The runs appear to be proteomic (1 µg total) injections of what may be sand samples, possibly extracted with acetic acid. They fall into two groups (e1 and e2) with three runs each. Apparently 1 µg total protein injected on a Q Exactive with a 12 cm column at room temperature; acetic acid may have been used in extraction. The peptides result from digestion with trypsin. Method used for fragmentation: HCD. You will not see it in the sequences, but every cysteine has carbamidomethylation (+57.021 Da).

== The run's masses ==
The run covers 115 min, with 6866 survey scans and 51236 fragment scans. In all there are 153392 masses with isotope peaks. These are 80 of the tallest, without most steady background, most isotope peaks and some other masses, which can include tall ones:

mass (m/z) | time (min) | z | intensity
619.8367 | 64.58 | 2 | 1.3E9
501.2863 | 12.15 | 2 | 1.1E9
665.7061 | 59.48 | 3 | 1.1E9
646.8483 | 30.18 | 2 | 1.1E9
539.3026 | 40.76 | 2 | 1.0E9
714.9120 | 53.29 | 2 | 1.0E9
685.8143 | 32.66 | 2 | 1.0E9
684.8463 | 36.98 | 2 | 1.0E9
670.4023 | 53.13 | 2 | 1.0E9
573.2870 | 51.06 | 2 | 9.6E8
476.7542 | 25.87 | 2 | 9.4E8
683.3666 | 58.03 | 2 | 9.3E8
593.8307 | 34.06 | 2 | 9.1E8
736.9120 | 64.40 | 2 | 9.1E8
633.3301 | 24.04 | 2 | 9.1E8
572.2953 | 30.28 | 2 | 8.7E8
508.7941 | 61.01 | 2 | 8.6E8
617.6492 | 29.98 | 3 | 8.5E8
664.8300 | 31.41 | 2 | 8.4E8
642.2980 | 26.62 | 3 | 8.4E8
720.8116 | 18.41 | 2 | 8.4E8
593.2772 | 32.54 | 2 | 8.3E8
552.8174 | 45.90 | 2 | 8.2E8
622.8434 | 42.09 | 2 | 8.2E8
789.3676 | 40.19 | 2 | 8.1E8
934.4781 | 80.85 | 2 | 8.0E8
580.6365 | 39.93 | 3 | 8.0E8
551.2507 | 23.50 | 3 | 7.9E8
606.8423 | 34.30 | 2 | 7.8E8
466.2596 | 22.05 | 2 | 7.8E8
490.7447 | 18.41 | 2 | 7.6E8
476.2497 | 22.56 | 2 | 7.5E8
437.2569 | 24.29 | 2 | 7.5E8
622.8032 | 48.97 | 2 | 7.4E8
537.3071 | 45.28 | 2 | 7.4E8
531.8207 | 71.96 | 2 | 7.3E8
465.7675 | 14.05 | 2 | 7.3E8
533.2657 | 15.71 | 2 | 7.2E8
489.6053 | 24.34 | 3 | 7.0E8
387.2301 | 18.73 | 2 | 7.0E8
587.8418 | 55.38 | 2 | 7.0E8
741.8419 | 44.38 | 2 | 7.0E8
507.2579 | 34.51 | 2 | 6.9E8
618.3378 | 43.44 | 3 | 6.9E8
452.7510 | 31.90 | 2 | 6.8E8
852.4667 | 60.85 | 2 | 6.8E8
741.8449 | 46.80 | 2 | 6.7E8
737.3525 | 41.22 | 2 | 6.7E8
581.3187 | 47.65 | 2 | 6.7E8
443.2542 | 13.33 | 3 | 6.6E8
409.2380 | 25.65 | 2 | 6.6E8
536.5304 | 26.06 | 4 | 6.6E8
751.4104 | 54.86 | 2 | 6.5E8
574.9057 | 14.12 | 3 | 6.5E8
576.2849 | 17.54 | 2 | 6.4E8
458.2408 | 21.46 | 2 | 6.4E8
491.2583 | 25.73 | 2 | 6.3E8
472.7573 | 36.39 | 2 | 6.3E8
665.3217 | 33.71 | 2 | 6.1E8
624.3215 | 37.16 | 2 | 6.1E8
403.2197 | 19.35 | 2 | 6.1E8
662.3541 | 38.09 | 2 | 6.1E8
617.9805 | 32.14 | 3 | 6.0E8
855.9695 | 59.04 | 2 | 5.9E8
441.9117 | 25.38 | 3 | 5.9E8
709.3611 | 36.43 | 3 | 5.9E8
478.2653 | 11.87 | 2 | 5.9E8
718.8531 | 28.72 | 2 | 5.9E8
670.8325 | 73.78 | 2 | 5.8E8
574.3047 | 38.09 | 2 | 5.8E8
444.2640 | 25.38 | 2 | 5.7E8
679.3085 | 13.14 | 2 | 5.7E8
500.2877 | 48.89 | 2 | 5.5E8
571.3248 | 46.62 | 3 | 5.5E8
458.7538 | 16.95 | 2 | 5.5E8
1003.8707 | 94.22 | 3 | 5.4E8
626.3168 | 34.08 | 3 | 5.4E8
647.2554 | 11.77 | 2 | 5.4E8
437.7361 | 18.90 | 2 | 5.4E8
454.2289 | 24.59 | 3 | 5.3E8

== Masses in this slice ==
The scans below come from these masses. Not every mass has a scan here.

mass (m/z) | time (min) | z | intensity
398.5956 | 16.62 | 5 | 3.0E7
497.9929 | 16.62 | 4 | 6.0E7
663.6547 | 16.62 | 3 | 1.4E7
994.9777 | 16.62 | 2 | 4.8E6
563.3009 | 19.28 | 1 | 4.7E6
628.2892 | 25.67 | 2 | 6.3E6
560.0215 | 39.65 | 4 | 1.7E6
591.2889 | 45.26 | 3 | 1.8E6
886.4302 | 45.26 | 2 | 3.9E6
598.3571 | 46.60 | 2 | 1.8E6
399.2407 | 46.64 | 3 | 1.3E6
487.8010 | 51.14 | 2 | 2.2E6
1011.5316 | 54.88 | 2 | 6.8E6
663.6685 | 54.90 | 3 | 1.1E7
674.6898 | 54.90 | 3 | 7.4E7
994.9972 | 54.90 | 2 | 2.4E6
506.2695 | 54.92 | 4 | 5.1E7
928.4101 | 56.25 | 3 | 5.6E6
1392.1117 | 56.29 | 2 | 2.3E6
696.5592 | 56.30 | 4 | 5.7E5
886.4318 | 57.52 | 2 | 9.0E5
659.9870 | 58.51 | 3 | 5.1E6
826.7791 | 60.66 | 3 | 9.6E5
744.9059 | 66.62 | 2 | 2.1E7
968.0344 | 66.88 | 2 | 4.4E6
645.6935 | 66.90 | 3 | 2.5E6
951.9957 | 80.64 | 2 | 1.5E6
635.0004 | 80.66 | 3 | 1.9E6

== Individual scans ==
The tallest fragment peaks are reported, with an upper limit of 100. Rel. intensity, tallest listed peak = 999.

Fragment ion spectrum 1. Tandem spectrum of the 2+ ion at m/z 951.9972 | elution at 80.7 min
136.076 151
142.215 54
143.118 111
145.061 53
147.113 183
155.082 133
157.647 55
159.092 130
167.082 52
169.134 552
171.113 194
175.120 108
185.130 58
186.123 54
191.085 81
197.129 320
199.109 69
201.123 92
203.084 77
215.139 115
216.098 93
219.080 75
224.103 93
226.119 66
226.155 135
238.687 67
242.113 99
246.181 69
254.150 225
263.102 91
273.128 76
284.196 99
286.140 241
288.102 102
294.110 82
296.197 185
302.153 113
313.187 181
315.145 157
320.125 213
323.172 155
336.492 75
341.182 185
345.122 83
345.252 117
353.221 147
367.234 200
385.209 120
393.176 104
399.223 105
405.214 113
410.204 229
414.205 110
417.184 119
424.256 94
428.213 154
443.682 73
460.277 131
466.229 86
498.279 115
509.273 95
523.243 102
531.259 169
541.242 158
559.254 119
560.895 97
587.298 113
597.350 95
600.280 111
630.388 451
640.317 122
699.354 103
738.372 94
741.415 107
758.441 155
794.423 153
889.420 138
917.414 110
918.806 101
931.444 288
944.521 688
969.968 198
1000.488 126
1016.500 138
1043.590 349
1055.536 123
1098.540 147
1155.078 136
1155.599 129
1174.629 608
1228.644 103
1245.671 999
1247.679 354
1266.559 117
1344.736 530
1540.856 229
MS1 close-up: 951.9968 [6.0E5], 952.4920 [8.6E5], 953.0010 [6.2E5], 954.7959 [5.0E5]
Proposed peptide: MSSGPVVAMVWQGLDVVK
Est. probability: 99%
Fragment matches: y1 (147.113), y2 (246.181), y3 (345.252), y4 (460.277), y6 (630.388), y7 (758.441), y8 (944.521), y9 (1043.590), y10 (1174.629), y11 (1245.671), y12 (1344.736), y14 (1540.856), b2 (219.080), b6 (559.254), y7-NH3 (741.415), y11-NH3 (1228.644), b3-H2O (288.102), b4-H2O (345.122), b6-H2O (541.242), b7-H2O (640.317), a2 (191.085), a6 (531.259), internal SGP-H2O (224.103), internal SGP (242.113), internal GPV (254.150), internal GLD (286.140), internal PVV (296.197), internal VAM (302.153), internal SGPV (341.182), internal GPVV (353.221), internal PVVA (367.234), internal GLDV (385.209), immonium W (159.092)

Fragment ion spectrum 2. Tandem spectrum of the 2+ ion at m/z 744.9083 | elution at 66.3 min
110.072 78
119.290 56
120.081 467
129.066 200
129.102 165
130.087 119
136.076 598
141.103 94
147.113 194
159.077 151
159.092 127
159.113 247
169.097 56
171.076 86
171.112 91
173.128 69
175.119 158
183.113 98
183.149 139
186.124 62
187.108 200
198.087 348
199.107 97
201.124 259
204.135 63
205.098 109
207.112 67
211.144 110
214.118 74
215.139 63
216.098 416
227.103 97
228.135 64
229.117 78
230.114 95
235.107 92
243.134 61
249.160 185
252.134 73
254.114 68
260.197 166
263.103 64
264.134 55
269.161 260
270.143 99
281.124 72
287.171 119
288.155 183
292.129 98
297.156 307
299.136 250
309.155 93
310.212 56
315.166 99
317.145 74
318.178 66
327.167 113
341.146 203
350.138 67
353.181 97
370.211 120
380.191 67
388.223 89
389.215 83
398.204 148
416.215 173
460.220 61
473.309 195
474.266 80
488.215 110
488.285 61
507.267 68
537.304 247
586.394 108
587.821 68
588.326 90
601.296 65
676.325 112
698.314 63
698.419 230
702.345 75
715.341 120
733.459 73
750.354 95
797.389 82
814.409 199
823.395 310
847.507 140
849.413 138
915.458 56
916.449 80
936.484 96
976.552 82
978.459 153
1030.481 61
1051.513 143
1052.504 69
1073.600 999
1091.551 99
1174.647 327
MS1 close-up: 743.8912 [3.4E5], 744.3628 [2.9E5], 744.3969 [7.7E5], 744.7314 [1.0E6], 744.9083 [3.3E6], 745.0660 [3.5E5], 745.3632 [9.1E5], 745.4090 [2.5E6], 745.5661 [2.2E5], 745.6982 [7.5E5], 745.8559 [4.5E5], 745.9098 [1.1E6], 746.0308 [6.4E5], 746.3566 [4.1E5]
Proposed peptide: GASVTPENFLNVLK
Est. probability: 99%
Fragment matches: y1 (147.113), y2 (260.197), y4 (473.309), y5 (586.394), y6 (733.459), y7 (847.507), y8 (976.552), y9 (1073.600), y9²⁺ (537.304), y10 (1174.647), b2 (129.066), b3 (216.098), b4 (315.166), b5 (416.215), y1-H2O (129.102), y1-NH3 (130.087), b3-H2O (198.087), b4-H2O (297.156), b5-H2O (398.204), a4 (287.171), internal SVT-H2O (270.143), internal SVT (288.155), internal PEN (341.146), internal PENF (488.215), internal PENFL (601.296), internal PENFLN (715.341), immonium F (120.081)
Likely co-fragmented peptide: WNTENQLGTVIEVNEQFGR (3+), giving y1 (175.119), y4 (507.267), y6 (750.354), y8 (978.459), y9 (1091.551)

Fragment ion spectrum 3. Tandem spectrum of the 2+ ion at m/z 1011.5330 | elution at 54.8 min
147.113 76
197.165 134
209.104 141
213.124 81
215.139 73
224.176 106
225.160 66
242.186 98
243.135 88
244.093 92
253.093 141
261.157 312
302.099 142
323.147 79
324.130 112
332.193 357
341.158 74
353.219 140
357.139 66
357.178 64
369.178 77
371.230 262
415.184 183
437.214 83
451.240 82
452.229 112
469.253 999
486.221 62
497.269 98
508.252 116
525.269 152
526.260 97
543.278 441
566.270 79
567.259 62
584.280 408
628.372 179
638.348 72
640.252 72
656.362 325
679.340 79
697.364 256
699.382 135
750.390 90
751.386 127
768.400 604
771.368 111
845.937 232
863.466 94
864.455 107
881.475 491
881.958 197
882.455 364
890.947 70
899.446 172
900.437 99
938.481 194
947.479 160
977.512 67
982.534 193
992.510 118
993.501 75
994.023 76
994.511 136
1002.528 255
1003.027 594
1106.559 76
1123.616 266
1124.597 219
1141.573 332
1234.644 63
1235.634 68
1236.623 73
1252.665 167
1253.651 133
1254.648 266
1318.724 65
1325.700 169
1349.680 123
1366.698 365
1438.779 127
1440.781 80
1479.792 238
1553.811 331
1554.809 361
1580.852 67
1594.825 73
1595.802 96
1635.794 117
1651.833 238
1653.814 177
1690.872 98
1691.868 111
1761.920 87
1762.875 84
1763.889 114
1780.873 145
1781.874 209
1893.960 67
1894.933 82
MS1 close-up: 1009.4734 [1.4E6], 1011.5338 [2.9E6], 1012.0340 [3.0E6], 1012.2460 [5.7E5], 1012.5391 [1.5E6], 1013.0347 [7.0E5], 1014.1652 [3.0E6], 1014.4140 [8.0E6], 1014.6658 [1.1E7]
Proposed peptide: KLEGDINELEIALDHANK
Est. probability: 99%
Fragment matches: y1 (147.113), y2 (261.157), y3 (332.193), y4 (469.253), y5 (584.280), y6 (697.364), y7 (768.400), y10 (1123.616), y11 (1252.665), y12 (1366.698), y13 (1479.792), y14 (1594.825), y15 (1651.833), y16 (1780.873), y16²⁺ (890.947), y17 (1893.960), y17²⁺ (947.479), b2 (242.186), b3 (371.230), b5 (543.278), b6 (656.362), b8 (899.446), b10 (1141.573), b11 (1254.648), b12 (1325.700), b13 (1438.779), b14 (1553.811), b15 (1690.872), b15²⁺ (845.937), b16 (1761.920), b17²⁺ (938.481), y4-H2O (451.240), y4-NH3 (452.229), y5-H2O (566.270), y5-NH3 (567.259), y7-H2O (750.390), y8-H2O (863.466), y8-NH3 (864.455), y9-H2O (992.510), y9-NH3 (993.501), y11-H2O (1234.644), y11-NH3 (1235.634), y12-NH3 (1349.680), y16-H2O (1762.875), b2-H2O (224.176), b2-NH3 (225.160), b3-H2O (353.219), b5-H2O (525.269), b6-H2O (638.348), a6 (628.372), precursor-H2O²⁺ (1002.528), precursor-NH3²⁺ (1003.027), internal HA (209.104), internal LE-CO (215.139), internal LE (243.135), internal NE (244.093), internal DH (253.093), internal EGD (302.099), internal HAN (323.147), internal DHA (324.130), internal INE (357.178), internal LEGD (415.184), internal ALDH (437.214), internal NELE (486.221), b14 isotope (1554.809), b15 isotope (1691.868), y16-H2O isotope (1763.889), y16 isotope (1781.874)

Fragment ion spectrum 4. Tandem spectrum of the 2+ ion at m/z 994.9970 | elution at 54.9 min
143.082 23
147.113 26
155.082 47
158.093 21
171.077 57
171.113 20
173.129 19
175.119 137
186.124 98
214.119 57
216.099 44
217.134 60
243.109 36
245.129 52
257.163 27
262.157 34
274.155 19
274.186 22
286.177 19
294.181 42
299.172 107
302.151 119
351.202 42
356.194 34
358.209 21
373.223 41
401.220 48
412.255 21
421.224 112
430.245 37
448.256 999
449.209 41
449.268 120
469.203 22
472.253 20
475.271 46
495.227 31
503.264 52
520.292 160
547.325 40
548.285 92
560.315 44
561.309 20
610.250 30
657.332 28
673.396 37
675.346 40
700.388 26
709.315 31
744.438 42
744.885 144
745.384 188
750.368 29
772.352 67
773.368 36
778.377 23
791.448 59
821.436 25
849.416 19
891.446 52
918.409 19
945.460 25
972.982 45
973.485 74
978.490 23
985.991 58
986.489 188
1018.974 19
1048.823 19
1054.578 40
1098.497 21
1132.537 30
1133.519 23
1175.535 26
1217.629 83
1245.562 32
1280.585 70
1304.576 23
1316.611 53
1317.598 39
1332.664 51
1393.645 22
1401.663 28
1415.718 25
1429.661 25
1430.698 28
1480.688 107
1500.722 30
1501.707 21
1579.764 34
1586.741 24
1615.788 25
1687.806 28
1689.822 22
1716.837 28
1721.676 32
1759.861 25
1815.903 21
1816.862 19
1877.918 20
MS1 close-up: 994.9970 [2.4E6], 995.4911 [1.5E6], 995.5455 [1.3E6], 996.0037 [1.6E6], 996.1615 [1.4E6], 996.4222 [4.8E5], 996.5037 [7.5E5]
Proposed peptide: NVATDRDYYFALANTVR
Est. probability: 99%
Fragment matches: y1 (175.119), y2 (274.186), y5 (560.315), y6 (673.396), y7 (744.438), y9 (1054.578), y10 (1217.629), y11 (1332.664), y12²⁺ (744.885), b2 (214.119), b6 (657.332), b7 (772.352), b9 (1098.497), b10 (1245.562), b11 (1316.611), b12 (1429.661), b13 (1500.722), y1-NH3 (158.093), y3-NH3 (358.209), y4-NH3 (472.253), y13-NH3 (1586.741), y14-NH3 (1687.806), b8-NH3 (918.409), b15-H2O²⁺ (849.416), a2 (186.124), a3 (257.163), precursor-H2O²⁺ (985.991), precursor-NH3²⁺ (986.489), internal LAN (299.172), y12²⁺ isotope (745.384)

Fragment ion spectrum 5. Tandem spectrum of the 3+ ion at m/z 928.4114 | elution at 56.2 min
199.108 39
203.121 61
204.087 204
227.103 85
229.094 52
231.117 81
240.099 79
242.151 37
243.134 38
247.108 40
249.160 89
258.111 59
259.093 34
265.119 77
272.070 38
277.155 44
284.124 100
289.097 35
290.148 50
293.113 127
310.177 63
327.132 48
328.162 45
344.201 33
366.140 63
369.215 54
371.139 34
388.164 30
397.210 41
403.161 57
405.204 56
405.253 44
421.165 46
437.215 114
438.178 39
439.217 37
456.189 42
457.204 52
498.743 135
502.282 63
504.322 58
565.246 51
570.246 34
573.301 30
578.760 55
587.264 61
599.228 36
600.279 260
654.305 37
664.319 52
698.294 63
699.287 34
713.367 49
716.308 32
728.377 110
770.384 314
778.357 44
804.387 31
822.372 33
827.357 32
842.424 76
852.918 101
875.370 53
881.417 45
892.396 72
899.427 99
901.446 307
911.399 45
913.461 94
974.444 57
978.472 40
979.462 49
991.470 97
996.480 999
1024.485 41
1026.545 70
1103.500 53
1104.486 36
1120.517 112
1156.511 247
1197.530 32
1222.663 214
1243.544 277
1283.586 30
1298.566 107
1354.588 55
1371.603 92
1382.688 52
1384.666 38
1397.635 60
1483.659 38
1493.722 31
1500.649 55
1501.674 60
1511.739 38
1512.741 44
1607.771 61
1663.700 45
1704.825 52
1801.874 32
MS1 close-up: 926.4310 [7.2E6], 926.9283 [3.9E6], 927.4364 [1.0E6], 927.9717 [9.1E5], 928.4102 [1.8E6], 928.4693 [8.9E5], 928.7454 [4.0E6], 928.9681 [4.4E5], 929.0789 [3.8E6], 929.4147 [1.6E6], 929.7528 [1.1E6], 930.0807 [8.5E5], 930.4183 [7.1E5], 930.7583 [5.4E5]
Proposed peptide: YLQCVNNVEYEQSCPEGLYFDR
Est. probability: 99%
Fragment matches: y2 (290.148), y3 (437.215), y4 (600.279), y5 (713.367), y6 (770.384), y7 (899.427), y8 (996.480), y8²⁺ (498.743), y9 (1156.511), y9²⁺ (578.760), y10 (1243.544), y11 (1371.603), y12 (1500.649), y13 (1663.700), b2 (277.155), b4 (565.246), b5 (664.319), b6 (778.357), b7 (892.396), b8 (991.470), b9 (1120.517), b10 (1283.586), y7-H2O (881.417), y8-H2O (978.472), y8-NH3 (979.462), y9-NH3²⁺ (570.246), y11-NH3 (1354.588), b7-NH3 (875.370), b8-NH3 (974.444), a2 (249.160), internal PE-CO (199.108), internal PE (227.103), internal NN (229.094), internal EQ-H2O (240.099), internal LQ (242.151), internal EQ (258.111), internal EY-CO (265.119), internal PEG (284.124), internal QC (289.097), internal EY (293.113), internal VNN (328.162), internal QCV (388.164), internal PEGL (397.210), internal NNVE (457.204)

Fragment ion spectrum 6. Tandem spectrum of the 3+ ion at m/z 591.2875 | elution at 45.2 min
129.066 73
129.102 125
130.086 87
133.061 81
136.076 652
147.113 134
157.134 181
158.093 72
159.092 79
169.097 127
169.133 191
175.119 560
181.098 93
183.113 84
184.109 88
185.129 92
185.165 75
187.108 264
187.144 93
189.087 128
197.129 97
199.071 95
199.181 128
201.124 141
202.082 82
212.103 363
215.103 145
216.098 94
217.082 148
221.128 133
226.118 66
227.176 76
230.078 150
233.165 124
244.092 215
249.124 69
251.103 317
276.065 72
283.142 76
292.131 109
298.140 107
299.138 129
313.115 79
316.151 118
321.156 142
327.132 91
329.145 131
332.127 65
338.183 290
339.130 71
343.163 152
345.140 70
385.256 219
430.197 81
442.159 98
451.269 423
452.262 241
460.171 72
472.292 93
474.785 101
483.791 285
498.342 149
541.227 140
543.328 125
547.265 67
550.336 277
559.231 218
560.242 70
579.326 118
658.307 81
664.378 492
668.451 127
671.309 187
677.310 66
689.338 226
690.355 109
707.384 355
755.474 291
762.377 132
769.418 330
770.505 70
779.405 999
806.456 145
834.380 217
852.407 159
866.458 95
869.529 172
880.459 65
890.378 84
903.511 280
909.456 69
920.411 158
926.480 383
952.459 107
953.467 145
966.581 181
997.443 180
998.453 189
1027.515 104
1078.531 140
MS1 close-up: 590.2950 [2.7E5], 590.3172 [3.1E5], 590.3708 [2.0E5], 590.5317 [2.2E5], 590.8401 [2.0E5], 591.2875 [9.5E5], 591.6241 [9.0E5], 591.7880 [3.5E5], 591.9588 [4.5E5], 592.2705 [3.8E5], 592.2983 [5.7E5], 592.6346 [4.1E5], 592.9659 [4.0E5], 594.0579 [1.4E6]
Proposed peptide: VDQSEVSTFDNVIYR
Est. probability: 99%
Fragment matches: y1 (175.119), y2 (338.183), y3 (451.269), y4 (550.336), y5 (664.378), y6 (779.405), y7 (926.480), y8 (1027.515), b2 (215.103), b3 (343.163), b4 (430.197), b5 (559.231), b6 (658.307), y1-NH3 (158.093), y2-NH3 (321.156), y6-NH3 (762.377), y7-NH3 (909.456), b5-H2O (541.227), a2 (187.108), internal SEV-H2O (298.140), internal SEV (316.151), internal QSE-H2O (327.132), internal DNV (329.145), internal QSE (345.140), internal DQSE (460.171), immonium Y (136.076)

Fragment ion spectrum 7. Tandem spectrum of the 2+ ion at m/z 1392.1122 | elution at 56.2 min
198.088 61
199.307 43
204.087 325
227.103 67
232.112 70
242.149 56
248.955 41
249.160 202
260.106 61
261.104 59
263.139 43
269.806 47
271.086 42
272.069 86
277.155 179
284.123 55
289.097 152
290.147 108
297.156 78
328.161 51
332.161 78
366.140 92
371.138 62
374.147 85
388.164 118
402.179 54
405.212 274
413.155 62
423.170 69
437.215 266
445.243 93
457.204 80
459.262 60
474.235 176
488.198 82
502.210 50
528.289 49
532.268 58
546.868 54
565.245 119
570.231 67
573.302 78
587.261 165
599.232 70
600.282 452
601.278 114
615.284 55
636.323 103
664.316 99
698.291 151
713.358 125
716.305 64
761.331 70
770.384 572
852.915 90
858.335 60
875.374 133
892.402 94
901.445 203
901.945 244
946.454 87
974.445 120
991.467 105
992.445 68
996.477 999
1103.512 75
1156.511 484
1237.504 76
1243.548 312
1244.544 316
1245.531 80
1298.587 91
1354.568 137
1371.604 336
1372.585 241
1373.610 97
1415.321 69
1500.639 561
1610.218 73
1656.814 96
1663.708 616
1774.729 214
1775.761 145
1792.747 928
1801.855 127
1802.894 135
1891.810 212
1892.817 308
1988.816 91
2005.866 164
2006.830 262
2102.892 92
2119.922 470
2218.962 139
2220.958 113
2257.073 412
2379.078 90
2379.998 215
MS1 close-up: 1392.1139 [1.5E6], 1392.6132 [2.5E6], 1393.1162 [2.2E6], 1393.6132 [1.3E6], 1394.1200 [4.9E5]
The same neutral mass as scan 5, at another charge and at about the same time. Recurring here: that scan's y5, y6, y8, y9, y10, y11, y12 and y13.
Proposed peptide: YLQCVNNVEYEQSCPEGLYFDR
Est. probability: 99%
Fragment matches: y2 (290.147), y3 (437.215), y4 (600.282), y5 (713.358), y6 (770.384), y8 (996.477), y9 (1156.511), y10 (1243.548), y11 (1371.604), y12 (1500.639), y13 (1663.708), y14 (1792.747), y15 (1891.810), y16 (2005.866), y17 (2119.922), y18 (2218.962), b2 (277.155), b3 (405.212), b4 (565.245), b5 (664.316), b7 (892.402), b8 (991.467), y11-NH3 (1354.568), y14-H2O (1774.729), y16-NH3 (1988.816), y17-NH3 (2102.892), y20-NH3²⁺ (1245.531), b6-NH3 (761.331), b7-NH3 (875.374), b8-NH3 (974.445), a2 (249.160), internal PE (227.103), internal CV-CO (232.112), internal LQ (242.149), internal CV (260.106), internal QC-CO (261.104), internal PEG (284.123), internal QC (289.097), internal VNN (328.161), internal CVN (374.147), internal QCV (388.164), internal LQC (402.179), internal NNVE (457.204), internal QCVN (502.210), y10 isotope (1244.544), y15 isotope (1892.817)

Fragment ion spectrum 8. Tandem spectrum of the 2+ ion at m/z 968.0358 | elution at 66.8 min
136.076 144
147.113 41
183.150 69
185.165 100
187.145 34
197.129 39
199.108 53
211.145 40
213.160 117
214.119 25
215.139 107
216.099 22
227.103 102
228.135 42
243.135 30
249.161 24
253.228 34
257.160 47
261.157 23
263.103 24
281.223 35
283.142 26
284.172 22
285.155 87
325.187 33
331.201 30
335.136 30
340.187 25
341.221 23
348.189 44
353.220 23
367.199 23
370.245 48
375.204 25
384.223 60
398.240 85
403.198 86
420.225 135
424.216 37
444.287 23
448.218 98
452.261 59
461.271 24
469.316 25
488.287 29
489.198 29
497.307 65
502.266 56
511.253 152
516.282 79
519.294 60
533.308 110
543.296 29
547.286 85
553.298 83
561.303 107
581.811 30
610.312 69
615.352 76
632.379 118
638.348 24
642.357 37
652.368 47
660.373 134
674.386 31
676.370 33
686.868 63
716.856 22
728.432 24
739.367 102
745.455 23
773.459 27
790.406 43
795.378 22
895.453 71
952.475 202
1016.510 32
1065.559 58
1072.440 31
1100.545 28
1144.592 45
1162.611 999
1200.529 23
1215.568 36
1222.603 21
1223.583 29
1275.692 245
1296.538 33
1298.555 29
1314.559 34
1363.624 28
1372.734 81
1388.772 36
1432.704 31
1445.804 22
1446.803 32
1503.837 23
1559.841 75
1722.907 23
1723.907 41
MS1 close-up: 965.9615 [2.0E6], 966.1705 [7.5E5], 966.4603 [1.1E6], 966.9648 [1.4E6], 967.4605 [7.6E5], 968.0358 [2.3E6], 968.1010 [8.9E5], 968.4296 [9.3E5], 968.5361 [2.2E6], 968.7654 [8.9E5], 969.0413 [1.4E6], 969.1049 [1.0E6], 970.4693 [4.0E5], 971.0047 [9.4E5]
Proposed peptide: VLYGGGLLPLGGVEVSGGYK
Est. probability: 99%
Fragment matches: y1 (147.113), y3 (367.199), y4 (424.216), y5 (511.253), y6 (610.312), y7 (739.367), y9 (895.453), y10 (952.475), y11 (1065.559), y12 (1162.611), y12²⁺ (581.811), y13 (1275.692), y13²⁺ (638.348), y14 (1388.772), y15 (1445.804), y17 (1559.841), y18 (1722.907), b2 (213.160), b6 (547.286), b7 (660.373), b8 (773.459), y12-H2O (1144.592), b7-H2O (642.357), a2 (185.165), a6 (519.294), a7 (632.379), internal LP-CO (183.150), internal LP (211.145), internal GGV (214.119), internal GGL (228.135), internal GGGL (285.155), internal PLGG (325.187), internal YGGG (335.136), internal GGLL (341.221), internal PLGGVE (553.298), immonium Y (136.076), y15 isotope (1446.803), y18 isotope (1723.907)
Likely co-fragmented peptide: ELSDFENHLDNPEFDFYNTNLSNK (3+), giving b2 (243.135), y2 (261.157), y3 (348.189), y4 (461.271), y7 (790.406), y9 (1100.545), y10 (1215.568), b11 (1314.559)

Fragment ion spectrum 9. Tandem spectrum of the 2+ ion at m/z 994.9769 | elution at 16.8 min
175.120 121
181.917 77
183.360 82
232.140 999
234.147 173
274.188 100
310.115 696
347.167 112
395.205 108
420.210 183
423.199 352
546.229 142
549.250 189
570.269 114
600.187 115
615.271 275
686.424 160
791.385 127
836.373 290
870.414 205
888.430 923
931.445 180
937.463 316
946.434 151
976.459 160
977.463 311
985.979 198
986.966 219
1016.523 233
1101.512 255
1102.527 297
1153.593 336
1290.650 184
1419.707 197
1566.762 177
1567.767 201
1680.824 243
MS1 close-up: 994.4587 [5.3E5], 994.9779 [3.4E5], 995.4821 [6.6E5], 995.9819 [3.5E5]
Proposed peptide: DGHLFEHHKPLEEGESK
Est. probability: 99%
Fragment matches: y2 (234.147), y4 (420.210), y5 (549.250), y7 (791.385), y8 (888.430), y9 (1016.523), y10 (1153.593), y11 (1290.650), y12 (1419.707), y13 (1566.762), y16²⁺ (937.463), b3 (310.115), b4 (423.199), b5 (570.269), b7 (836.373), b9 (1101.512), y8-H2O (870.414), a4 (395.205), precursor-H2O²⁺ (985.979), y13 isotope (1567.767)

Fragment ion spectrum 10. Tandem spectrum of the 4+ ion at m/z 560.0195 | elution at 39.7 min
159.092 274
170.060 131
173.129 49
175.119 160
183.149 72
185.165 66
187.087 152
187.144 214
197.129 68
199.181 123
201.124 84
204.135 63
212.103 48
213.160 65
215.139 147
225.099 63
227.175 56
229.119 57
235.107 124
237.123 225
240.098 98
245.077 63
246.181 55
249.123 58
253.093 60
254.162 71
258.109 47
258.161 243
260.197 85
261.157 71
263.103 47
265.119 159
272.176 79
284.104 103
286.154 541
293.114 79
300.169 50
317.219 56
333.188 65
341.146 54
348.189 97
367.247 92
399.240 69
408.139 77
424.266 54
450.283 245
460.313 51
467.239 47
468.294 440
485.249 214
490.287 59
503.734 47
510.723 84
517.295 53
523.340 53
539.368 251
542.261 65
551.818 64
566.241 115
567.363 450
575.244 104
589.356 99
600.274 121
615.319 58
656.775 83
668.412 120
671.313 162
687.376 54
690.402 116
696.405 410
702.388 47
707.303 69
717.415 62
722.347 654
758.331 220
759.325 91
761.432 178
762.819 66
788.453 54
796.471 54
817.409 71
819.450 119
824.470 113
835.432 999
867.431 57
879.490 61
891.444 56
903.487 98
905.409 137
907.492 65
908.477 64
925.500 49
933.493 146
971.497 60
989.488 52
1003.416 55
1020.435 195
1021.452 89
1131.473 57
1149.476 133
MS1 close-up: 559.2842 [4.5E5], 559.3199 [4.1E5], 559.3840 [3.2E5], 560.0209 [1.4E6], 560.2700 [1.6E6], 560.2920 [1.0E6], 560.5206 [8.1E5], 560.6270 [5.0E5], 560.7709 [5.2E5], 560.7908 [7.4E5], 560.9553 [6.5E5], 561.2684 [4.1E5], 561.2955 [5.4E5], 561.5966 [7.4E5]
Proposed peptide: RPLTVEQTYEDFSADHSNK
Est. probability: 99%
Fragment matches: y2 (261.157), y3 (348.189), y4 (485.249), y5 (600.274), y6 (671.313), y8 (905.409), y9 (1020.435), y9²⁺ (510.723), y10 (1149.476), y10²⁺ (575.244), y11²⁺ (656.775), y12²⁺ (707.303), b2 (254.162), b3 (367.247), b4 (468.294), b5 (567.363), b6 (696.405), b7 (824.470), b8 (925.500), y4-H2O (467.239), y9-NH3 (1003.416), y10-H2O (1131.473), y10-H2O²⁺ (566.241), y13-NH3²⁺ (762.819), b3-H2O²⁺ (175.119), b4-H2O (450.283), b8-H2O (907.492), b8-NH3 (908.477), a5 (539.368), a6 (668.412), a7 (796.471), internal YED (408.139)

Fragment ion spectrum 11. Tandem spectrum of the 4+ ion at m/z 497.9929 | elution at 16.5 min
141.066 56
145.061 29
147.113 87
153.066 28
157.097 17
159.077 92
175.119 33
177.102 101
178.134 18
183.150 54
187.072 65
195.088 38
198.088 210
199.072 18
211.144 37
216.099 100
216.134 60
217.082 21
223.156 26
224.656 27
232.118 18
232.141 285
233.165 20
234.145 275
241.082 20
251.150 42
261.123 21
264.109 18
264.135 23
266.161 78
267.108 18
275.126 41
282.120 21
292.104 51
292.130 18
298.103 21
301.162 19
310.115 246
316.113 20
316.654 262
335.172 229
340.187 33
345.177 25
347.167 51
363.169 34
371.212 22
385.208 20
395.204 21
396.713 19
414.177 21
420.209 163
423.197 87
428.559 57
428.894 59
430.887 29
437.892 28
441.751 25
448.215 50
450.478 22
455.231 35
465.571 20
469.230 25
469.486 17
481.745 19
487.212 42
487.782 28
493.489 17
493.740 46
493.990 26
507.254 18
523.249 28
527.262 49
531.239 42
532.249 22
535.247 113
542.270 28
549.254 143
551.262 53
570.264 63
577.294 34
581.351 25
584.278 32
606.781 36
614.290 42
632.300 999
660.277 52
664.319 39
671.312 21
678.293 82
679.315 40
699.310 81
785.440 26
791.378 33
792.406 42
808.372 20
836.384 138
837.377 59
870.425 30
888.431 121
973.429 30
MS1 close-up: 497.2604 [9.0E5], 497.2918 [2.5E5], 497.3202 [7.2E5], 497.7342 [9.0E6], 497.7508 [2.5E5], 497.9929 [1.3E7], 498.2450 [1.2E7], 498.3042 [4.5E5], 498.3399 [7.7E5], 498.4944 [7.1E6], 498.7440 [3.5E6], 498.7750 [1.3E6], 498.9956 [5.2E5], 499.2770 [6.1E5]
The same neutral mass as scan 9, in a different charge state and at about the same time. Shared peaks include scan 9's b3, b4, b5, y2, y4, y5, y7 and y8.
Proposed peptide: DGHLFEHHKPLEEGESK
Est. probability: 99%
Fragment matches: y1 (147.113), y2 (234.145), y4 (420.209), y5 (549.254), y5²⁺ (275.126), y6 (678.293), y7 (791.378), y8 (888.431), y10²⁺ (577.294), y11³⁺ (430.887), b3 (310.115), b4 (423.197), b5 (570.264), b6 (699.310), b8 (973.429), b8²⁺ (487.212), b9²⁺ (551.262), b11³⁺ (437.892), y2-H2O (216.134), y3-H2O (345.177), y5-H2O (531.239), y6-H2O (660.277), y8-H2O (870.425), b3-H2O (292.104), a2 (145.061), a3 (282.120), a4 (395.204), a5 (542.270), a6 (671.312), precursor-H2O⁴⁺ (493.489), precursor-NH3⁴⁺ (493.740), internal EEG-H2O (298.103), internal EEG (316.113), internal PLE (340.187), internal FEH (414.177), internal PLEE (469.230), internal HLFE (527.262), precursor-NH3⁴⁺ isotope (493.990)

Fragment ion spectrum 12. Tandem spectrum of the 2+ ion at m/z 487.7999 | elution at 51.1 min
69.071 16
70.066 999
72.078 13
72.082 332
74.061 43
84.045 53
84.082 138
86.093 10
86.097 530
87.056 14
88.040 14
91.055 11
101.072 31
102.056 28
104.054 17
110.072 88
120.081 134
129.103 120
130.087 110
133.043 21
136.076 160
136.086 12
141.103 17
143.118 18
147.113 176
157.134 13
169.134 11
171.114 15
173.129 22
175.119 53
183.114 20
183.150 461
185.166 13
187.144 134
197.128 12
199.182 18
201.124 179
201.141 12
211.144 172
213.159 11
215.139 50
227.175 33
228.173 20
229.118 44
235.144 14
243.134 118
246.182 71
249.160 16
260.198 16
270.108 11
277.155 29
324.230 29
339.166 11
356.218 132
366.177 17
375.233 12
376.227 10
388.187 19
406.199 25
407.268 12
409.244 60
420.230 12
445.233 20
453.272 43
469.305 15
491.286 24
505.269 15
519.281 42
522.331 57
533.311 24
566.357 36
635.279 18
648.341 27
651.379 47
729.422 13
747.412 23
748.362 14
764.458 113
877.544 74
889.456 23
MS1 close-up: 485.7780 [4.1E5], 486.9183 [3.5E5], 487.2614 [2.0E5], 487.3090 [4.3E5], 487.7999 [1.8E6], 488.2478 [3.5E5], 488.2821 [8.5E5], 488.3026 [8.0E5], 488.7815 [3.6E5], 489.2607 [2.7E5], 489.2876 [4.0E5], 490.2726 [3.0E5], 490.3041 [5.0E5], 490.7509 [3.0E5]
Proposed peptide: PLLELYVK
Est. probability: 99%
Fragment matches: y1 (147.113), y2 (246.182), y3 (409.244), y4 (522.331), y5 (651.379), y6 (764.458), y7 (877.544), b2 (211.144), b3 (324.230), b4 (453.272), b5 (566.357), b6 (729.422), y1-H2O (129.103), y1-NH3 (130.087), y2-H2O (228.173), a2 (183.150), internal LL-CO (199.182), internal LE-CO (215.139), internal LL (227.175), internal LE (243.134), internal LY-CO (249.160), internal LY (277.155), internal LLE (356.218), internal LYV (376.227), internal ELY-H2O (388.187), internal ELY (406.199), internal LLEL (469.305), internal ELYV (505.269), internal LELY (519.281), immonium P (70.066), immonium V (72.082), immonium E-H2O (84.045), immonium K-NH3 (84.082), immonium L/I (86.097), immonium E (102.056), immonium Y (136.076)

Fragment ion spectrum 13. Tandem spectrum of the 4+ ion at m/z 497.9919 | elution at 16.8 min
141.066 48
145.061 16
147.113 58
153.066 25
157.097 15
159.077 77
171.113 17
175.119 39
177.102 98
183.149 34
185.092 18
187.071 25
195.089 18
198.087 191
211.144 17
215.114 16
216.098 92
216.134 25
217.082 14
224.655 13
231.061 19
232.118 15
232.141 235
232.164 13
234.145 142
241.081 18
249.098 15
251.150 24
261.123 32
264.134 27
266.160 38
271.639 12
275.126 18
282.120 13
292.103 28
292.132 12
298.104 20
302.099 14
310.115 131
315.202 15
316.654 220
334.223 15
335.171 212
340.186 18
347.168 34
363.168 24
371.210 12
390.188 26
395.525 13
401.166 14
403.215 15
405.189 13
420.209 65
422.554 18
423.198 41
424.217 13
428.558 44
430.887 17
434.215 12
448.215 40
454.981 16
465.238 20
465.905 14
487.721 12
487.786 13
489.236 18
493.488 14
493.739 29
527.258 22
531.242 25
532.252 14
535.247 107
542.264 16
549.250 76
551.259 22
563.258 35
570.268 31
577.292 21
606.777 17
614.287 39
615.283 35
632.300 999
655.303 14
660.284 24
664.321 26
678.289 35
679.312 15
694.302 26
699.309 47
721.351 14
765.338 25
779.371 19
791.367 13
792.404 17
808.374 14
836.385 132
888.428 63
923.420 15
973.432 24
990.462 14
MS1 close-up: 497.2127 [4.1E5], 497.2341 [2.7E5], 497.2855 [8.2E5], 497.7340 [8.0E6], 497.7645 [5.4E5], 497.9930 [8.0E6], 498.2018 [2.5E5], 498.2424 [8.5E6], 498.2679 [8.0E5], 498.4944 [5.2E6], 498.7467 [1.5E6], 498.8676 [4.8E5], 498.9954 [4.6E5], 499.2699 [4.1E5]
Same neutral mass as scan 9, at another charge and at about the same time. Shared peaks include scan 9's b4, b5, b7, y2, y4, y5, y7 and y8.
Proposed peptide: DGHLFEHHKPLEEGESK
Est. probability: 99%
Fragment matches: y1 (147.113), y2 (234.145), y4 (420.209), y5 (549.250), y5²⁺ (275.126), y6 (678.289), y7 (791.367), y8 (888.428), y10²⁺ (577.292), y11³⁺ (430.887), y15⁴⁺ (454.981), b3 (310.115), b4 (423.198), b5 (570.268), b6 (699.309), b7 (836.385), b8 (973.432), b9²⁺ (551.259), y2-H2O (216.134), y5-H2O (531.242), y6-H2O (660.284), b3-H2O (292.103), b4-H2O (405.189), b9-H2O²⁺ (542.264), a2 (145.061), a3 (282.120), a7 (808.374), precursor-H2O⁴⁺ (493.488), precursor-NH3⁴⁺ (493.739), internal PLE (340.186), internal HLFE (527.258)

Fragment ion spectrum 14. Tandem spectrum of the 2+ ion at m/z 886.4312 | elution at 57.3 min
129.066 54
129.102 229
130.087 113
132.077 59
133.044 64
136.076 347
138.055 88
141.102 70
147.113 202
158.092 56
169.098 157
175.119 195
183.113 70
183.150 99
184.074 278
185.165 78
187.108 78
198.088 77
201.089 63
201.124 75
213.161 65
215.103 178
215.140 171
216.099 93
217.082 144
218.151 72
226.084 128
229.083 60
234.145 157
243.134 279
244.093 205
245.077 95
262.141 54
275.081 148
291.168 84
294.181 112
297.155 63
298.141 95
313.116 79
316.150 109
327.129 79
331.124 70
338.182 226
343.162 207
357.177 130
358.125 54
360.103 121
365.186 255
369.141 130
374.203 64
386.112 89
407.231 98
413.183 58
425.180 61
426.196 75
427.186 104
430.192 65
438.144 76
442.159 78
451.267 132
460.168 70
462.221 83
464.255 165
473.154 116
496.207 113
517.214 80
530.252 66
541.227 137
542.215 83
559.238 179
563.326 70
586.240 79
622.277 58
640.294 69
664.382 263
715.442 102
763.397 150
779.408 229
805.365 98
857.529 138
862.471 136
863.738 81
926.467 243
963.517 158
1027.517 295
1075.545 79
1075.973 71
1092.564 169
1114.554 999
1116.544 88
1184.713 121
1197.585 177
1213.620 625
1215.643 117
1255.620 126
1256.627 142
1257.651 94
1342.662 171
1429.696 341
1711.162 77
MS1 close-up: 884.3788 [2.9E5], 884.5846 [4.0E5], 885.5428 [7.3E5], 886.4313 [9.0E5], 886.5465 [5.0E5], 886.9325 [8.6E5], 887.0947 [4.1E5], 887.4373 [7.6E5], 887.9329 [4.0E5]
Same neutral mass as scan 6, at another charge, but 12 min later. Shared peaks include scan 6's b5, y1, y2, y3, y5, y6, y7 and y8.
Proposed peptide: VDQSEVSTFDNVIYR
Est. probability: 99%
Fragment matches: y1 (175.119), y2 (338.182), y3 (451.267), y5 (664.382), y6 (779.408), y7 (926.467), y8 (1027.517), y9 (1114.554), y10 (1213.620), y11 (1342.662), y12 (1429.696), b2 (215.103), b3 (343.162), b4 (430.192), b5 (559.238), y1-NH3 (158.092), b5-H2O (541.227), b5-NH3 (542.215), b6-H2O (640.294), a2 (187.108), internal SEV-H2O (298.141), internal DQS-H2O (313.116), internal SEV (316.150), internal DQS (331.124), internal DQSE (460.168), immonium Y (136.076)

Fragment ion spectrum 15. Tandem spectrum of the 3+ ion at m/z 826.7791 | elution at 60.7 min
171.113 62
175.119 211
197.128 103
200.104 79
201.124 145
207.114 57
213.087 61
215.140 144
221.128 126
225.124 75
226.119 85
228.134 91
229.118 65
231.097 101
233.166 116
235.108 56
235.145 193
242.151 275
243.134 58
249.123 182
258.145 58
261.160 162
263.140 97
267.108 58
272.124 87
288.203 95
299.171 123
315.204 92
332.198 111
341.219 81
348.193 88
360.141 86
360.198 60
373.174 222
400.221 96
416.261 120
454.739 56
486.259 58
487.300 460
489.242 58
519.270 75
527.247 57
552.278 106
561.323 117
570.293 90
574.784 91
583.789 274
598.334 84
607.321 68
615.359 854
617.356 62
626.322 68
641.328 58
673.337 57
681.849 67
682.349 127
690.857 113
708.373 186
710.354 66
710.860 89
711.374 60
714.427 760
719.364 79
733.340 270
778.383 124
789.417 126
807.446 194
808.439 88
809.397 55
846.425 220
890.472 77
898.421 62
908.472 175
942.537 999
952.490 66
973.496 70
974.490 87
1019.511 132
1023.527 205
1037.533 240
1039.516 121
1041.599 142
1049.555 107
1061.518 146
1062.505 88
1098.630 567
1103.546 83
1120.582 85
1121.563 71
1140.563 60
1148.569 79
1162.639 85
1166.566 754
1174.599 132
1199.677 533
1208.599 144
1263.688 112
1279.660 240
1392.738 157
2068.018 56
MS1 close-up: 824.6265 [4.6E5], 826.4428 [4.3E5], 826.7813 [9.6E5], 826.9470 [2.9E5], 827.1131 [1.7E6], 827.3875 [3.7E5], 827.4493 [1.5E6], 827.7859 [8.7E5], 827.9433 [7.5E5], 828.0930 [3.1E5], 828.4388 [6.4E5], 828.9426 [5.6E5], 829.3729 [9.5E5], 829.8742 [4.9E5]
Proposed peptide: LQVEHTVTEEITGVDLVQAQIR
Est. probability: 99%
Fragment matches: y1 (175.119), y2 (288.203), y3 (416.261), y4 (487.300), y5 (615.359), y6 (714.427), y8 (942.537), y9 (1041.599), y10 (1098.630), y11 (1199.677), b2 (242.151), b3 (341.219), b5 (607.321), b6 (708.373), b7 (807.446), b8 (908.472), b8²⁺ (454.739), b9 (1037.533), b9²⁺ (519.270), b10 (1166.566), b10²⁺ (583.789), b11 (1279.660), b12²⁺ (690.857), b13²⁺ (719.364), y5-NH3 (598.334), y21-NH3²⁺ (1174.599), b2-NH3 (225.124), b7-H2O (789.417), b8-H2O (890.472), b9-H2O (1019.511), b10-H2O (1148.569), b10-H2O²⁺ (574.784), b12-H2O²⁺ (681.849), b12-NH3²⁺ (682.349), b13-H2O²⁺ (710.354), b13-NH3²⁺ (710.860), b19-NH3²⁺ (1023.527), internal IT-H2O (197.128), internal QA (200.104), internal TV (201.124), internal TE-H2O (213.087), internal IT (215.140), internal QV (228.134), internal VE (229.118), internal TE (231.097), internal EI (243.134), internal TGV (258.145), internal EH (267.108), internal GVD (272.124), internal TEE (360.141), internal TGVD (373.174)
Likely co-fragmented peptide: VAQTPQQAQQQVLSQIGNMAGQR (3+), giving b2 (171.113), b3 (299.171), y3 (360.198), b4 (400.221), y7 (733.340), y8 (846.425), b9 (952.490), y9 (974.490), y10 (1061.518), b11 (1208.599)

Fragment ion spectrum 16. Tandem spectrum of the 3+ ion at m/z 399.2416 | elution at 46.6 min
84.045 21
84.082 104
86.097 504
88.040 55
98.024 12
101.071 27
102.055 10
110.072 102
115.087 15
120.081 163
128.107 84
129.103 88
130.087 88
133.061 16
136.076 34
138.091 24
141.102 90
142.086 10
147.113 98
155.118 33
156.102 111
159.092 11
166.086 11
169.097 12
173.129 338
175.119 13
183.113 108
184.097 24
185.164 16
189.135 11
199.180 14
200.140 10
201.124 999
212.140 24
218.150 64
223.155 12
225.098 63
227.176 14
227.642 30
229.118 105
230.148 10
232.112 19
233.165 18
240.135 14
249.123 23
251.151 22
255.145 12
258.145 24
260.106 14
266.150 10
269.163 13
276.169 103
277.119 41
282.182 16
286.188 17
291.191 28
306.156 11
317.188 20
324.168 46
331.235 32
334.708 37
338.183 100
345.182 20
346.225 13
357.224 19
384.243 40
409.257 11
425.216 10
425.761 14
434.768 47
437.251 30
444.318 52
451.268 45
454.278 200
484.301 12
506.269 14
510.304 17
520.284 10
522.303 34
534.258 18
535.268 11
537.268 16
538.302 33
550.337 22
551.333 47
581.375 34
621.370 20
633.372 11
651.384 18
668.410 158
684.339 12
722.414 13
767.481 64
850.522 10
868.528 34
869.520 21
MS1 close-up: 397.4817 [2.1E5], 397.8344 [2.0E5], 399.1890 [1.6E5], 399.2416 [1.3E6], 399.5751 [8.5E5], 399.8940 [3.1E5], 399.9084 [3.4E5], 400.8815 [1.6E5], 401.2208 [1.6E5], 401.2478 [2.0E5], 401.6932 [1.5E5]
Proposed peptide: DIVTVSHLLAK
Est. probability: 99%
Fragment matches: y1 (147.113), y2 (218.150), y3 (331.235), y4 (444.318), y5 (581.375), y5²⁺ (291.191), y6 (668.410), y6²⁺ (334.708), y7 (767.481), y7²⁺ (384.243), y8 (868.528), y8²⁺ (434.768), y9²⁺ (484.301), b2 (229.118), y1-H2O (129.103), y1-NH3 (130.087), y2-H2O (200.140), y6-NH3 (651.384), y8-H2O (850.522), y8-H2O²⁺ (425.761), a1 (88.040), a2 (201.124), internal LL-CO (199.180), internal HL-CO (223.155), internal SH (225.098), internal LL (227.176), internal HL (251.151), internal VSH-H2O (306.156), internal VSH (324.168), internal SHL (338.183), internal TVSH (425.216), internal VSHL (437.251), internal SHLL (451.268), immonium K-NH3 (84.082), immonium L/I (86.097), immonium H (110.072)

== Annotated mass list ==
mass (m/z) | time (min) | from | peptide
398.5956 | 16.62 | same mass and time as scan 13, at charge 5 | DGHLFEHHKPLEEGESK
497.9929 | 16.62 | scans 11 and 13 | DGHLFEHHKPLEEGESK
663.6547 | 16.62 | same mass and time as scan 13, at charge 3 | DGHLFEHHKPLEEGESK
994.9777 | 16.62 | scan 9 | DGHLFEHHKPLEEGESK
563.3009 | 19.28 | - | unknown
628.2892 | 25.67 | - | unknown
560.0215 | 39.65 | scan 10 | RPLTVEQTYEDFSADHSNK
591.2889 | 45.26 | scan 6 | VDQSEVSTFDNVIYR
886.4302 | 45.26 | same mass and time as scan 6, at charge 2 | VDQSEVSTFDNVIYR
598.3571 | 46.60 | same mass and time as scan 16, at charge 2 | DIVTVSHLLAK
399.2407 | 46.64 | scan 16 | DIVTVSHLLAK
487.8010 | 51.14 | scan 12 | PLLELYVK
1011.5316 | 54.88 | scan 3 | KLEGDINELEIALDHANK
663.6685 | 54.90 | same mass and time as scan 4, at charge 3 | NVATDRDYYFALANTVR
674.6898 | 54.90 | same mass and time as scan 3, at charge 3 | KLEGDINELEIALDHANK
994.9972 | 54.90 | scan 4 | NVATDRDYYFALANTVR
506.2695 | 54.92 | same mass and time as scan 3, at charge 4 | KLEGDINELEIALDHANK
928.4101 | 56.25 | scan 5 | YLQCVNNVEYEQSCPEGLYFDR
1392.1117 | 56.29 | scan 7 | YLQCVNNVEYEQSCPEGLYFDR
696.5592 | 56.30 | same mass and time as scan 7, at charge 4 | YLQCVNNVEYEQSCPEGLYFDR
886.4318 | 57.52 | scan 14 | VDQSEVSTFDNVIYR
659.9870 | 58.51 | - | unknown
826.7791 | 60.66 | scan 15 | LQVEHTVTEEITGVDLVQAQIR
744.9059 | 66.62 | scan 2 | GASVTPENFLNVLK
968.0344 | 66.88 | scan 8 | VLYGGGLLPLGGVEVSGGYK
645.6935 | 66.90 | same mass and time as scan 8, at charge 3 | VLYGGGLLPLGGVEVSGGYK
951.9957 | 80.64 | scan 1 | MSSGPVVAMVWQGLDVVK
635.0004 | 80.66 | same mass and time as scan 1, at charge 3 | MSSGPVVAMVWQGLDVVK